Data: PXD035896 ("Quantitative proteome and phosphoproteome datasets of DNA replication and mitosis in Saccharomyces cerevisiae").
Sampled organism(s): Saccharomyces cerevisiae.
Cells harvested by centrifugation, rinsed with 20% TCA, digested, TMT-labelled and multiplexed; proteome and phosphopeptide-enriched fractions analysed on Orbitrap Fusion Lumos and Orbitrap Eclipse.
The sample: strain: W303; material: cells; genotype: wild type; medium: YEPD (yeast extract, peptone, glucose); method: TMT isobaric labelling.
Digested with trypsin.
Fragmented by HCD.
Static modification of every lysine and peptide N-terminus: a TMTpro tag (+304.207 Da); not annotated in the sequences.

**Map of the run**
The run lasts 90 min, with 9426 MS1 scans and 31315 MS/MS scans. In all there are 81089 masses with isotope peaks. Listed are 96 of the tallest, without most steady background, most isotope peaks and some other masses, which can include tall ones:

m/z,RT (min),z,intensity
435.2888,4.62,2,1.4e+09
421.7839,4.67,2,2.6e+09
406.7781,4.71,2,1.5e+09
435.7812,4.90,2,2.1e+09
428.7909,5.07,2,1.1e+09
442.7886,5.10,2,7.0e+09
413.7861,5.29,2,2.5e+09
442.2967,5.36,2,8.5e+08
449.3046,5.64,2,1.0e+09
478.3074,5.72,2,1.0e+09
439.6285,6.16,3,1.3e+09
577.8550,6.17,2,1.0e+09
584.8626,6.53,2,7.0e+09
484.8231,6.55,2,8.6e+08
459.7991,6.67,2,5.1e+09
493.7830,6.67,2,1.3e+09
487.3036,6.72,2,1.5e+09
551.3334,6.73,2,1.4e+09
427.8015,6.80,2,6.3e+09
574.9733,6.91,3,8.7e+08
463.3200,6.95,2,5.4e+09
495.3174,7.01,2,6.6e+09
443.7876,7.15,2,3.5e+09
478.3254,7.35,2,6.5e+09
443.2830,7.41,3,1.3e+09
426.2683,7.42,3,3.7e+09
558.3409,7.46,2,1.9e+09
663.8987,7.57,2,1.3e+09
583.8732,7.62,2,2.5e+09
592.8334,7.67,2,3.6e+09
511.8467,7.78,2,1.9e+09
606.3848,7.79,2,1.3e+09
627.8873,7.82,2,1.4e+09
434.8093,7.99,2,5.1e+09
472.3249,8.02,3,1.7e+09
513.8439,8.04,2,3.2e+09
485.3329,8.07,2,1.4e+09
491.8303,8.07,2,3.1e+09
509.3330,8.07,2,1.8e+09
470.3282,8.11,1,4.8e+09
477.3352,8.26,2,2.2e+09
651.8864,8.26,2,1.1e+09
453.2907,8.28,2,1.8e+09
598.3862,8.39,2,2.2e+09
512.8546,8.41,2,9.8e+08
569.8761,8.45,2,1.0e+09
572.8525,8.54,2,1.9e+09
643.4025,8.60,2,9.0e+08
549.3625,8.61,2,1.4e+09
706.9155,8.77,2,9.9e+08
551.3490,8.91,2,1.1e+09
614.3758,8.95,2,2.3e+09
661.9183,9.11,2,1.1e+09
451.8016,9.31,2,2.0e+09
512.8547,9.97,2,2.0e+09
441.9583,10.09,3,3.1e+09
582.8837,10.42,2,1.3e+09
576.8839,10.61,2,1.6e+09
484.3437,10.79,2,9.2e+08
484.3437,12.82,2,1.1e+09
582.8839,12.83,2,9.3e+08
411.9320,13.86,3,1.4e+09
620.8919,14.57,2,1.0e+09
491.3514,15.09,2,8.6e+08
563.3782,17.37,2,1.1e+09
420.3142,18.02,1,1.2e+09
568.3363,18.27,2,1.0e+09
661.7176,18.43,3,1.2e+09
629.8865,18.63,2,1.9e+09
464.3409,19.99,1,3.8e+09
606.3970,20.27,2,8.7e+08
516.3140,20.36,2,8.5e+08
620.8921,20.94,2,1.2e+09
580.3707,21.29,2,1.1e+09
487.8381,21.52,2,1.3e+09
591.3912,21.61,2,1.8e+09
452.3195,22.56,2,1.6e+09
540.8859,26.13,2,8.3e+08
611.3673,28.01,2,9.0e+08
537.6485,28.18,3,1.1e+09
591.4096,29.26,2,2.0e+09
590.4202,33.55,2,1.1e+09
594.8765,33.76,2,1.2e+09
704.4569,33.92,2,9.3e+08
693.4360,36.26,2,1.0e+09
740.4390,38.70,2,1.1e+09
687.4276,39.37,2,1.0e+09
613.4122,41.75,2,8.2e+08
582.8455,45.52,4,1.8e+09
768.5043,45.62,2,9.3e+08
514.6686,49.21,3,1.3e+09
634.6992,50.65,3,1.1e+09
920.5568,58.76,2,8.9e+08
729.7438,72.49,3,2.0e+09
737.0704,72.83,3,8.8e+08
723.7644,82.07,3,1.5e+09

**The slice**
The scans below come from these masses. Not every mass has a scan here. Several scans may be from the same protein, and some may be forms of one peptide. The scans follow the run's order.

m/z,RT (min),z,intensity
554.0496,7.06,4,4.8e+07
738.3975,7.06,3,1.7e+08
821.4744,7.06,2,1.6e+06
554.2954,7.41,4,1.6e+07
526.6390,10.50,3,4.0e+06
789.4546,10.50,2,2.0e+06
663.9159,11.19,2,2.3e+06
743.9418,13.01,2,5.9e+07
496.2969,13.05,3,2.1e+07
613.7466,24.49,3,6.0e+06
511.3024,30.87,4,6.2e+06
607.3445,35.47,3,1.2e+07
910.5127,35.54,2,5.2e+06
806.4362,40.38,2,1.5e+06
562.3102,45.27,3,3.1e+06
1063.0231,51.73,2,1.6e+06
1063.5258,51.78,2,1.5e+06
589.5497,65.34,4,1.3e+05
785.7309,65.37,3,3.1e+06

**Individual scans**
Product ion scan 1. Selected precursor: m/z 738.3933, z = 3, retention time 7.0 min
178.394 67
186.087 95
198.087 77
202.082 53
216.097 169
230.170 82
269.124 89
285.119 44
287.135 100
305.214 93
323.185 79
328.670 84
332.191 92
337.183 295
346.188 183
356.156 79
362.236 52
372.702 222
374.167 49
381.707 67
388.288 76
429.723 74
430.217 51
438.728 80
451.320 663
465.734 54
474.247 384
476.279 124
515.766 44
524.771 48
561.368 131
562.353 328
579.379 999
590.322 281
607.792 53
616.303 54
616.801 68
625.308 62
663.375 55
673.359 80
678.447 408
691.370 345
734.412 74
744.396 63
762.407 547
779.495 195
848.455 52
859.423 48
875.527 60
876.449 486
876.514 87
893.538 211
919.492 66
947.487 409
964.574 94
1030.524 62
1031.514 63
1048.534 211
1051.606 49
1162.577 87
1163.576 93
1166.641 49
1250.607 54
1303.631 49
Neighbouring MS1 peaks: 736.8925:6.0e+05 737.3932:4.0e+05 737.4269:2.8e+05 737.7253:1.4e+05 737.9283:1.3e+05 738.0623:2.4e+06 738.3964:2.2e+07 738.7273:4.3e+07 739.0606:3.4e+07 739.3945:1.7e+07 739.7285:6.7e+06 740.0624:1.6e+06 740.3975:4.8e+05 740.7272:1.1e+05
Sequence: GNNTANATNSANTVQK
Estimated probability: 99%
Protein: Suppressor protein STM1 (STM1, P39015)
Peaks accounted for: 451.320 = y1 | 579.379 = y2 | 678.447 = y3 | 779.495 = y4 | 893.538 = y5 | 964.574 = y6 | 1051.606 = y7 | 362.236 = b1 | 476.279 = b2 | 590.322 = b3 | 691.370 = b4 | 762.407 = b5 | 876.449 = b6 | 947.487 = b7 | 1048.534 = b8 | 1162.577 = b9 | 561.368 = y2-H2O | 562.353 = y2-NH3 | 875.527 = y5-H2O | 876.514 = y5-NH3 | 673.359 = b4-H2O | 744.396 = b5-H2O | 859.423 = b6-NH3 | 1030.524 = b8-H2O | 1031.514 = b8-NH3 | 1303.631 = b11-NH3 | 663.375 = a4 | 734.412 = a5 | 848.455 = a6 | 919.492 = a7 | 186.087 = int AN | 198.087 = int NT-H2O | 202.082 = int NS | 216.097 = int NT | 269.124 = int NTA-H2O | 287.135 = int NTA | 374.167 = int ATNS | 305.214 = intact tag | 1163.576 = b9 isotope

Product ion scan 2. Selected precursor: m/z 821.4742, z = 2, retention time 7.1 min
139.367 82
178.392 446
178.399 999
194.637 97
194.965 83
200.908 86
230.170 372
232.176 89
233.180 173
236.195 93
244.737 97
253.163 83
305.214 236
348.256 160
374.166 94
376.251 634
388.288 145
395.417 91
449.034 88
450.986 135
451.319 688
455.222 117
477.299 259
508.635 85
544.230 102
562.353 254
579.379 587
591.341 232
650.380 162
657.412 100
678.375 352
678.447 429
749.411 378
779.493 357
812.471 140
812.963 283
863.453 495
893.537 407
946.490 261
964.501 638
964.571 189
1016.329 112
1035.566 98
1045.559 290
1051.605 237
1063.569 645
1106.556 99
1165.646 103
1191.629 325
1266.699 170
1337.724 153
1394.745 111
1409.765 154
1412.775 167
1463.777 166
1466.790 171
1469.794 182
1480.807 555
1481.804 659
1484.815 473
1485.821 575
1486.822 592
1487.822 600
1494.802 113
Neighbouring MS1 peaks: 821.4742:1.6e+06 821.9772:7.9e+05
Compared with scan 1, this peptide measures about 571.22 Da lighter. The two peak together, so the shorter may have broken off the longer in the ion source. Recurring here: scan 1's y1, y2, y3, y4, y5, y6 and y7. Moved by the same mass: scan 1's b8 to 477.299 (b2 here), b9 to 591.341 (b3 here).
Sequence: ATNSANTVQK
Estimated probability: 99%
Protein: Suppressor protein STM1 (STM1, P39015)
Peaks accounted for: 451.319 = y1 | 579.379 = y2 | 678.447 = y3 | 779.493 = y4 | 893.537 = y5 | 964.571 = y6 | 1051.605 = y7 | 1165.646 = y8 | 1266.699 = y9 | 376.251 = b1 | 477.299 = b2 | 591.341 = b3 | 678.375 = b4 | 749.411 = b5 | 863.453 = b6 | 964.501 = b7 | 1063.569 = b8 | 1191.629 = b9 | 562.353 = y2-NH3 | 946.490 = b7-H2O | 1045.559 = b8-H2O | 348.256 = a1 | 650.380 = a4 | 812.471 = precursor-H2O++ | 812.963 = precursor-NH3++ | 374.166 = int TNSA | 305.214 = intact tag

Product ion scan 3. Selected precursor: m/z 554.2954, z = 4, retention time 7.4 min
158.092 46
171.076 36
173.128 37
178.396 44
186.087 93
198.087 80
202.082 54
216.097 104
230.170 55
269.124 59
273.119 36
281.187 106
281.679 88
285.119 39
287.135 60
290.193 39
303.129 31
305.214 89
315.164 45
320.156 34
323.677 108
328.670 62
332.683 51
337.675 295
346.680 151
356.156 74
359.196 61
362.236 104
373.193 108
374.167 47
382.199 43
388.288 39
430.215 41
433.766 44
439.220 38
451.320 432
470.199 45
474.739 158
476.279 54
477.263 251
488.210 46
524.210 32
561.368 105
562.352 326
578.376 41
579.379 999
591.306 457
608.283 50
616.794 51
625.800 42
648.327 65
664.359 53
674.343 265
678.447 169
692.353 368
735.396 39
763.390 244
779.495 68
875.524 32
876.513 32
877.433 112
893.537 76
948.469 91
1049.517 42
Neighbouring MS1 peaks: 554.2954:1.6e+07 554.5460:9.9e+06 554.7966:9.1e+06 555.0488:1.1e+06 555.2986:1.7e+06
Relative to scan 1, this peptide measures about 0.99 Da heavier. Shared peaks include that scan's b1, y1, y2, y3, y4 and y5. Shifted by that mass: scan 1's b2 to 477.263, b3 to 591.306, b4 to 692.353, b5 to 763.390, b6 to 877.433.
Sequence: GN[+0.9840]NTANATNSANTVQK
Estimated probability: 65%
Alternatives: GNN[+0.9840]TANATNSANTVQK, 30%
Same sequence; the site is what is uncertain.
Protein: Suppressor protein STM1 (STM1, P39015)
Peaks accounted for (best match): 451.320 = y1 | 579.379 = y2 | 290.193 = y2++ | 678.447 = y3 | 779.495 = y4 | 893.537 = y5 | 362.236 = b1 | 477.263 = b2 | 591.306 = b3 | 692.353 = b4 | 763.390 = b5 | 877.433 = b6 | 948.469 = b7 | 1049.517 = b8 | 561.368 = y2-H2O | 562.352 = y2-NH3 | 281.679 = y2-NH3++ | 875.524 = y5-H2O | 876.513 = y5-NH3 | 674.343 = b4-H2O | 664.359 = a4 | 735.396 = a5 | 158.092 = int AN-CO | 186.087 = int AN | 198.087 = int NT-H2O | 202.082 = int NS | 216.097 = int NT | 269.124 = int NTA-H2O | 273.119 = int NSA | 285.119 = int TNS-H2O | 287.135 = int NTA | 303.129 = int TNS | 315.164 = int NTV | 374.167 = int ATNS | 305.214 = intact tag

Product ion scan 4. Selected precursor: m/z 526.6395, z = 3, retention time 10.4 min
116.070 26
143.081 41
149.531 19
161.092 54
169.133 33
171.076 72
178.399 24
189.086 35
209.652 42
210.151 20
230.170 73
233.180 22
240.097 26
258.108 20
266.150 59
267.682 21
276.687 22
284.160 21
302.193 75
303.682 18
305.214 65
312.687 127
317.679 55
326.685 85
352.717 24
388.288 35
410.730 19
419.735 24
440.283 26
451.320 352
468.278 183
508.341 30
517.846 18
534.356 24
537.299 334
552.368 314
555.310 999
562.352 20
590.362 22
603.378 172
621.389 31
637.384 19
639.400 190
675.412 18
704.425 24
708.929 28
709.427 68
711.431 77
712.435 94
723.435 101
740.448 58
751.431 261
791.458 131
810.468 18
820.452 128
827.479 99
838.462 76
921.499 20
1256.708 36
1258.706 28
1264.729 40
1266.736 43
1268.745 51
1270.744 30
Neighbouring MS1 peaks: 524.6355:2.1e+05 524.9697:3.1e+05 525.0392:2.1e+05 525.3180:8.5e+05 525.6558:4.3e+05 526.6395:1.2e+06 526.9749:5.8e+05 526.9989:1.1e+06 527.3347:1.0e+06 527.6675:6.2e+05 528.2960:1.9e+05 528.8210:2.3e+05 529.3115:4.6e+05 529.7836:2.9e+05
Sequence: YSPVSTSTK
Estimated probability: 99%
Protein: Large ribosomal subunit protein mL59 (MRPL25, P23369)
Peaks accounted for: 451.320 = y1 | 552.368 = y2 | 276.687 = y2++ | 639.400 = y3 | 740.448 = y4 | 827.479 = y5 | 468.278 = b1 | 555.310 = b2 | 751.431 = b4 | 838.462 = b5 | 534.356 = y2-H2O | 267.682 = y2-H2O++ | 621.389 = y3-H2O | 537.299 = b2-H2O | 820.452 = b5-H2O | 921.499 = b6-H2O | 440.283 = a1 | 723.435 = a4 | 810.468 = a5 | 161.092 = int ST-CO | 171.076 = int ST-H2O | 189.086 = int ST | 266.150 = int SPV-H2O | 284.160 = int SPV | 305.214 = intact tag

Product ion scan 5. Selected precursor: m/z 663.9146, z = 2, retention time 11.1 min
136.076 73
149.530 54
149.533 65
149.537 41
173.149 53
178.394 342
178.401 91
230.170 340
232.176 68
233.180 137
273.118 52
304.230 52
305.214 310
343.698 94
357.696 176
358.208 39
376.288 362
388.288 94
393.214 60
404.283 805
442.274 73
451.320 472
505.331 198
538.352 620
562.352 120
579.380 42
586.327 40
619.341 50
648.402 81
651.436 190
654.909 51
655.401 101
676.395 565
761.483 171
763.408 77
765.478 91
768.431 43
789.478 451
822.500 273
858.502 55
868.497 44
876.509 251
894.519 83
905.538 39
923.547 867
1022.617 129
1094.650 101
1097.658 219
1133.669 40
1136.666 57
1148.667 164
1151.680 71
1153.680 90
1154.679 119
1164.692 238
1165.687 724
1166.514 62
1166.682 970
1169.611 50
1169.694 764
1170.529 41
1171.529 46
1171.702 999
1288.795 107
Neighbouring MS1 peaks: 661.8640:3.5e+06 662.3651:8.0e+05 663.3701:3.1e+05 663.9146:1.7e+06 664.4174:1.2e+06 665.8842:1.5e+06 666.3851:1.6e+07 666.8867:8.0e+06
Sequence: VTGNISK
Estimated probability: 99%
Protein: Acetolactate synthase catalytic subunit, mitochondrial (ILV2, P07342)
Peaks accounted for: 451.320 = y1 | 538.352 = y2 | 651.436 = y3 | 765.478 = y4 | 822.500 = y5 | 923.547 = y6 | 404.283 = b1 | 505.331 = b2 | 562.352 = b3 | 676.395 = b4 | 789.478 = b5 | 876.509 = b6 | 905.538 = y6-H2O | 858.502 = b6-H2O | 376.288 = a1 | 648.402 = a4 | 761.483 = a5 | 654.909 = precursor-H2O++ | 655.401 = precursor-NH3++ | 273.118 = int TGN | 305.214 = intact tag

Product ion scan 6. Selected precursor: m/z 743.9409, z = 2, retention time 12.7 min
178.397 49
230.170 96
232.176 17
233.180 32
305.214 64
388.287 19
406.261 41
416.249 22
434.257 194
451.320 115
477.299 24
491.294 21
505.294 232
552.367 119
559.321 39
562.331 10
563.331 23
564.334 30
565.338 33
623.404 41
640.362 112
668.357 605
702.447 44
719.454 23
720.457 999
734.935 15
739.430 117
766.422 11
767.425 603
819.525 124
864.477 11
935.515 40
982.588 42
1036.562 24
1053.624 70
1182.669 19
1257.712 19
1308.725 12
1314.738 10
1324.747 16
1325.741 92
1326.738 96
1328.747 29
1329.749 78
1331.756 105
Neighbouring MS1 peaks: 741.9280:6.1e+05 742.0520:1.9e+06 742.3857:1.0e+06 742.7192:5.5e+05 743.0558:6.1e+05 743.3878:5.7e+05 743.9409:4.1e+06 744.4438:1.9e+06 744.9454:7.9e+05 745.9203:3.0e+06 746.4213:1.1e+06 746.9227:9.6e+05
Sequence: EAYVPATK
Estimated probability: 99%
Protein: Suppressor protein STM1 (STM1, P39015)
Peaks accounted for: 451.320 = y1 | 552.367 = y2 | 623.404 = y3 | 720.457 = y4 | 819.525 = y5 | 982.588 = y6 | 1053.624 = y7 | 434.257 = b1 | 505.294 = b2 | 668.357 = b3 | 767.425 = b4 | 864.477 = b5 | 935.515 = b6 | 1036.562 = b7 | 702.447 = y4-H2O | 406.261 = a1 | 477.299 = a2 | 640.362 = a3 | 739.430 = a4 | 734.935 = precursor-H2O++ | 305.214 = intact tag

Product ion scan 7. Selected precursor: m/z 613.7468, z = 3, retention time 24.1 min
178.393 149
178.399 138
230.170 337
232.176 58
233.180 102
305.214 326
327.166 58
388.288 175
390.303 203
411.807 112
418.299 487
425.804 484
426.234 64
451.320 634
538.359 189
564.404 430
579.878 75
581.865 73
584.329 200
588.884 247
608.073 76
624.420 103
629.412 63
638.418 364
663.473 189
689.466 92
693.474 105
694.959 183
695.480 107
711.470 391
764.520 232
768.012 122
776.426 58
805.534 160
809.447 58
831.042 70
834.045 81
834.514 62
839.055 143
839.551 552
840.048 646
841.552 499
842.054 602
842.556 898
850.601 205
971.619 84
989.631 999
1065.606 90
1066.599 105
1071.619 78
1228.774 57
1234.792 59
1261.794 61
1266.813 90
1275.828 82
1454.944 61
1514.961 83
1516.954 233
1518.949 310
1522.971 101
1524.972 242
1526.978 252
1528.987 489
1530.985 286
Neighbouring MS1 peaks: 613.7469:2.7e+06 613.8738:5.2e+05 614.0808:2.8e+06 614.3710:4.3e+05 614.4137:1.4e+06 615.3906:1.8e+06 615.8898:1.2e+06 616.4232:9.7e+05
Sequence: IKPQTVIK
Estimated probability: 99%
Protein: Acetolactate synthase catalytic subunit, mitochondrial (ILV2, P07342)
Peaks accounted for: 451.320 = y1 | 564.404 = y2 | 663.473 = y3 | 764.520 = y4 | 989.631 = y6 | 711.470 = y7++ | 418.299 = b1 | 850.601 = b2 | 425.804 = b2++ | 538.359 = b4++ | 588.884 = b5++ | 1275.828 = b6 | 638.418 = b6++ | 694.959 = b7++ | 971.619 = y6-H2O | 579.878 = b5-H2O++ | 629.412 = b6-H2O++ | 390.303 = a1 | 608.073 = precursor-NH3+++ | 327.166 = int PQT | 426.234 = int PQTV | 305.214 = intact tag

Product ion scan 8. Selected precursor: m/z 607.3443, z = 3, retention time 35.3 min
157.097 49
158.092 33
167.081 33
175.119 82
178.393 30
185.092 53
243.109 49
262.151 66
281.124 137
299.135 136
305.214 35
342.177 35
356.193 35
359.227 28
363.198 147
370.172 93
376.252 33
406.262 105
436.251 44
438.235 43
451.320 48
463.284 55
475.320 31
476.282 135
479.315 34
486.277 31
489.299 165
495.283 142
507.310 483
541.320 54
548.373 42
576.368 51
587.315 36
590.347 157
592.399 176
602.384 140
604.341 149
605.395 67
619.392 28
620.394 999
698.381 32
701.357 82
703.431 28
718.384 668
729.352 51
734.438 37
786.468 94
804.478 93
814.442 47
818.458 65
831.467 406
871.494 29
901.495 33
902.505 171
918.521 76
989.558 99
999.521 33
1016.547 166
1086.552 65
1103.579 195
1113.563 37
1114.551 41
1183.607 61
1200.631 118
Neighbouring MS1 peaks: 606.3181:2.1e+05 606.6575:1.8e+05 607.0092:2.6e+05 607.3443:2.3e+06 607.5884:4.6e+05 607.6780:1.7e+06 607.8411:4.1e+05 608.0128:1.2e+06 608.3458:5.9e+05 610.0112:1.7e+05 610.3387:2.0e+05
Sequence: TTLPSNALNQLTSR
Estimated probability: 99%
Protein: Acetolactate synthase catalytic subunit, mitochondrial (ILV2, P07342)
Peaks accounted for: 175.119 = y1 | 262.151 = y2 | 363.198 = y3 | 476.282 = y4 | 604.341 = y5 | 718.384 = y6 | 831.467 = y7 | 902.505 = y8 | 1016.547 = y9 | 1103.579 = y10 | 1200.631 = y11 | 406.262 = b1 | 507.310 = b2 | 620.394 = b3 | 804.478 = b5 | 918.521 = b6 | 989.558 = b7 | 158.092 = y1-NH3 | 587.315 = y5-NH3 | 701.357 = y6-NH3 | 814.442 = y7-NH3 | 999.521 = y9-NH3 | 1086.552 = y10-NH3 | 1183.607 = y11-NH3 | 489.299 = b2-H2O | 602.384 = b3-H2O | 786.468 = b5-H2O | 901.495 = b6-NH3 | 479.315 = a2 | 592.399 = a3 | 157.097 = int PS-CO | 167.081 = int PS-H2O | 185.092 = int PS | 243.109 = int NQ | 281.124 = int PSN-H2O | 299.135 = int PSN | 356.193 = int LNQ | 370.172 = int PSNA | 305.214 = intact tag

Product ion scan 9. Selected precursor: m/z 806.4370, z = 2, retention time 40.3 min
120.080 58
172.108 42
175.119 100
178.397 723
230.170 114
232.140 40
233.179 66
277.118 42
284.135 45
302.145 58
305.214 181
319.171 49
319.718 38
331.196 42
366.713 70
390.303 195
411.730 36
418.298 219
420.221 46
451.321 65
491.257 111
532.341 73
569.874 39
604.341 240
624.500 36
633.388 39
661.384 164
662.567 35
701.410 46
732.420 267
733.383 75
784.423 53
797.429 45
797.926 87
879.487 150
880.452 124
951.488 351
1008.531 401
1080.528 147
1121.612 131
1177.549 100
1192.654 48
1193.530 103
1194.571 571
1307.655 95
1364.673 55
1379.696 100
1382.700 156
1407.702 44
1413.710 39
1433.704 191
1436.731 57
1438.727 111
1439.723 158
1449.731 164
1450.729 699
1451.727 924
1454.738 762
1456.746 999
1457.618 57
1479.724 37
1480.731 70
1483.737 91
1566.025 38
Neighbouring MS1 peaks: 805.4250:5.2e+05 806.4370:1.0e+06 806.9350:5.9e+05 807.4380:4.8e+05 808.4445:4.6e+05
Sequence: INEAFEIATSGR
Estimated probability: 99%
Protein: Acetolactate synthase catalytic subunit, mitochondrial (ILV2, P07342)
Peaks accounted for: 175.119 = y1 | 232.140 = y2 | 319.171 = y3 | 420.221 = y4 | 491.257 = y5 | 604.341 = y6 | 733.383 = y7 | 880.452 = y8 | 951.488 = y9 | 1080.528 = y10 | 1194.571 = y11 | 418.298 = b1 | 532.341 = b2 | 661.384 = b3 | 732.420 = b4 | 879.487 = b5 | 1008.531 = b6 | 1121.612 = b7 | 1192.654 = b8 | 302.145 = y3-NH3 | 1177.549 = y11-NH3 | 390.303 = a1 | 633.388 = a3 | 797.429 = precursor-H2O++ | 797.926 = precursor-NH3++ | 120.080 = imm(F) | 305.214 = intact tag

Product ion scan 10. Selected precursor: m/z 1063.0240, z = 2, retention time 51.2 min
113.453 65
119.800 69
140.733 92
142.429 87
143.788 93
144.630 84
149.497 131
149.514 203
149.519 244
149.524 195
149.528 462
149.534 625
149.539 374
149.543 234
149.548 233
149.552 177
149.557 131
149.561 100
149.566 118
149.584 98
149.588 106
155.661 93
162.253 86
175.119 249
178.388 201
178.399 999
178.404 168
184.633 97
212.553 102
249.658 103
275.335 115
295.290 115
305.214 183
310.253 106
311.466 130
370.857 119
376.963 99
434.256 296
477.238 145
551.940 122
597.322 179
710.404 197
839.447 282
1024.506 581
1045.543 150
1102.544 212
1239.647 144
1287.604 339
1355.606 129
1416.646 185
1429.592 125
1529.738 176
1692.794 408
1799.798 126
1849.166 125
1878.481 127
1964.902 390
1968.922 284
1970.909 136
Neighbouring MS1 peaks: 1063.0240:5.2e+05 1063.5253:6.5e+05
Sequence: EYLEFDATFVESNTR
Estimated probability: 85%
Protein: Suppressor protein STM1 (STM1, P39015)
Peaks accounted for: 175.119 = y1 | 477.238 = y4 | 1024.506 = y9 | 434.256 = b1 | 597.322 = b2 | 710.404 = b3 | 839.447 = b4 | 305.214 = intact tag

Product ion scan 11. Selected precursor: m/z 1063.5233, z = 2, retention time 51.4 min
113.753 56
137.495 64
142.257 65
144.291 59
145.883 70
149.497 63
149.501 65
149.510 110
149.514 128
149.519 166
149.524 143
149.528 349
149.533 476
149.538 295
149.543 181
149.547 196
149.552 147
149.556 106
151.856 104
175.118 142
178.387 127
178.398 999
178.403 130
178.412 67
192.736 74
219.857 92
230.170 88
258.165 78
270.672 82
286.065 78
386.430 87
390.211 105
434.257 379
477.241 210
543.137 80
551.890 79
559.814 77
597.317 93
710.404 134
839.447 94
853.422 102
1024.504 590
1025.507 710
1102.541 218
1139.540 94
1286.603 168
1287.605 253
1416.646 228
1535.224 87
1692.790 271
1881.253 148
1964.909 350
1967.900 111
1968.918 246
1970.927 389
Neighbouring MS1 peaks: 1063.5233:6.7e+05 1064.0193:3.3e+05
Sequence: EYLEFDATFVESNTR selected as M+1
Estimated probability: 99%
Protein: Suppressor protein STM1 (STM1, P39015)
Peaks accounted for: 175.118 = y1 | 390.211 = y3 | 477.241 = y4 | 1024.504 = y9 | 1139.540 = y10 | 1286.603 = y11 | 434.257 = b1 | 597.317 = b2 | 710.404 = b3 | 839.447 = b4 | 1025.507 = y9 isotope | 1287.605 = y11 isotope

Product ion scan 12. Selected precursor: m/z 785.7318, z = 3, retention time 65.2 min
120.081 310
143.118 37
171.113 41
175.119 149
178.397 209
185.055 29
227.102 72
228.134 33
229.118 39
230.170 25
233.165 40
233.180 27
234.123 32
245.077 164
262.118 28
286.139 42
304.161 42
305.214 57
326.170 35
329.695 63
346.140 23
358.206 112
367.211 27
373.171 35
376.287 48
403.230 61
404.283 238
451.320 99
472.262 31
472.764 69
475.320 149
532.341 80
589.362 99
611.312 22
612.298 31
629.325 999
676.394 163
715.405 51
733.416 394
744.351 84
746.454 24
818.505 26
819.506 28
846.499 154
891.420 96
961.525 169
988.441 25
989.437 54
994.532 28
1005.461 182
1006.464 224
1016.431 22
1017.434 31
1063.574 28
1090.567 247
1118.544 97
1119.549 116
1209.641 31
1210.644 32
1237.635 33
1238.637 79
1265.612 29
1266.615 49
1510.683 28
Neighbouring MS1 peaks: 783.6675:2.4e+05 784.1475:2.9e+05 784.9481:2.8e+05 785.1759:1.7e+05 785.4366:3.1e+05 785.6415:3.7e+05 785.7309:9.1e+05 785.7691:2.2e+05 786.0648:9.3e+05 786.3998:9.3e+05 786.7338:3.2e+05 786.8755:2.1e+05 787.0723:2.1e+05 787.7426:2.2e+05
Sequence: VAGGSGLDEFINFDPEVER
Estimated probability: 99%
Protein: Acetolactate synthase catalytic subunit, mitochondrial (ILV2, P07342)
Peaks accounted for: 175.119 = y1 | 304.161 = y2 | 403.230 = y3 | 629.325 = y5 | 744.351 = y6 | 891.420 = y7 | 1005.461 = y8 | 1118.544 = y9 | 1265.612 = y10 | 404.283 = b1 | 475.320 = b2 | 532.341 = b3 | 589.362 = b4 | 676.394 = b5 | 733.416 = b6 | 846.499 = b7 | 961.525 = b8 | 1090.567 = b9 | 1237.635 = b10 | 611.312 = y5-H2O | 612.298 = y5-NH3 | 988.441 = y8-NH3 | 715.405 = b6-H2O | 376.287 = a1 | 818.505 = a7 | 1209.641 = a10 | 143.118 = int GL-CO | 171.113 = int GL | 227.102 = int PE | 228.134 = int IN | 229.118 = int LD | 234.123 = int NF-CO | 245.077 = int DE | 262.118 = int NF | 286.139 = int GLD | 326.170 = int PEV | 373.171 = int SGLD | 120.081 = imm(F) | 305.214 = intact tag | 819.506 = a7 isotope | 1006.464 = y8 isotope | 1119.549 = y9 isotope | 1210.644 = a10 isotope

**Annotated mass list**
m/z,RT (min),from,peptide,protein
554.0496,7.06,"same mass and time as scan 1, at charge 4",GNNTANATNSANTVQK,STM1
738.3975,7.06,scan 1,GNNTANATNSANTVQK,STM1
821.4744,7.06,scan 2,ATNSANTVQK,STM1
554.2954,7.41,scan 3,GN[+0.9840]NTANATNSANTVQK (site uncertain),STM1
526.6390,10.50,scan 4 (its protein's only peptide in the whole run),YSPVSTSTK,MRPL25 (rests on one peptide)
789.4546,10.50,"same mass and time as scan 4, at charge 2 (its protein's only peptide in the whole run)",YSPVSTSTK,MRPL25 (rests on one peptide)
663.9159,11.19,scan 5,VTGNISK,ILV2
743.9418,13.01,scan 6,EAYVPATK,STM1
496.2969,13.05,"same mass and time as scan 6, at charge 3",EAYVPATK,STM1
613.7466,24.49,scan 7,IKPQTVIK,ILV2
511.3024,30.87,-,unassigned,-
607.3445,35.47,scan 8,TTLPSNALNQLTSR,ILV2
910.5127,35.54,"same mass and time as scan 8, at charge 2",TTLPSNALNQLTSR,ILV2
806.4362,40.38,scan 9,INEAFEIATSGR,ILV2
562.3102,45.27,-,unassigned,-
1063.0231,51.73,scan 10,EYLEFDATFVESNTR,STM1
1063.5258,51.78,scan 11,EYLEFDATFVESNTR selected as M+1,STM1
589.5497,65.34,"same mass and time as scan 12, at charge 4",VAGGSGLDEFINFDPEVER,ILV2
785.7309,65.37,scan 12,VAGGSGLDEFINFDPEVER,ILV2

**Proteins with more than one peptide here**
- Scans 1, 2, 3, 6, 10 and 11: 4 peptides of Suppressor protein STM1 (STM1, P39015). These scans cover residues 185-192, 205-219 and 245-260 of its 273 residues.
- Scans 5, 7, 8, 9 and 12: 5 peptides of Acetolactate synthase catalytic subunit, mitochondrial (ILV2, P07342). These scans cover residues 230-241, 266-279, 381-387, 471-478 and 655-673 of its 687 residues.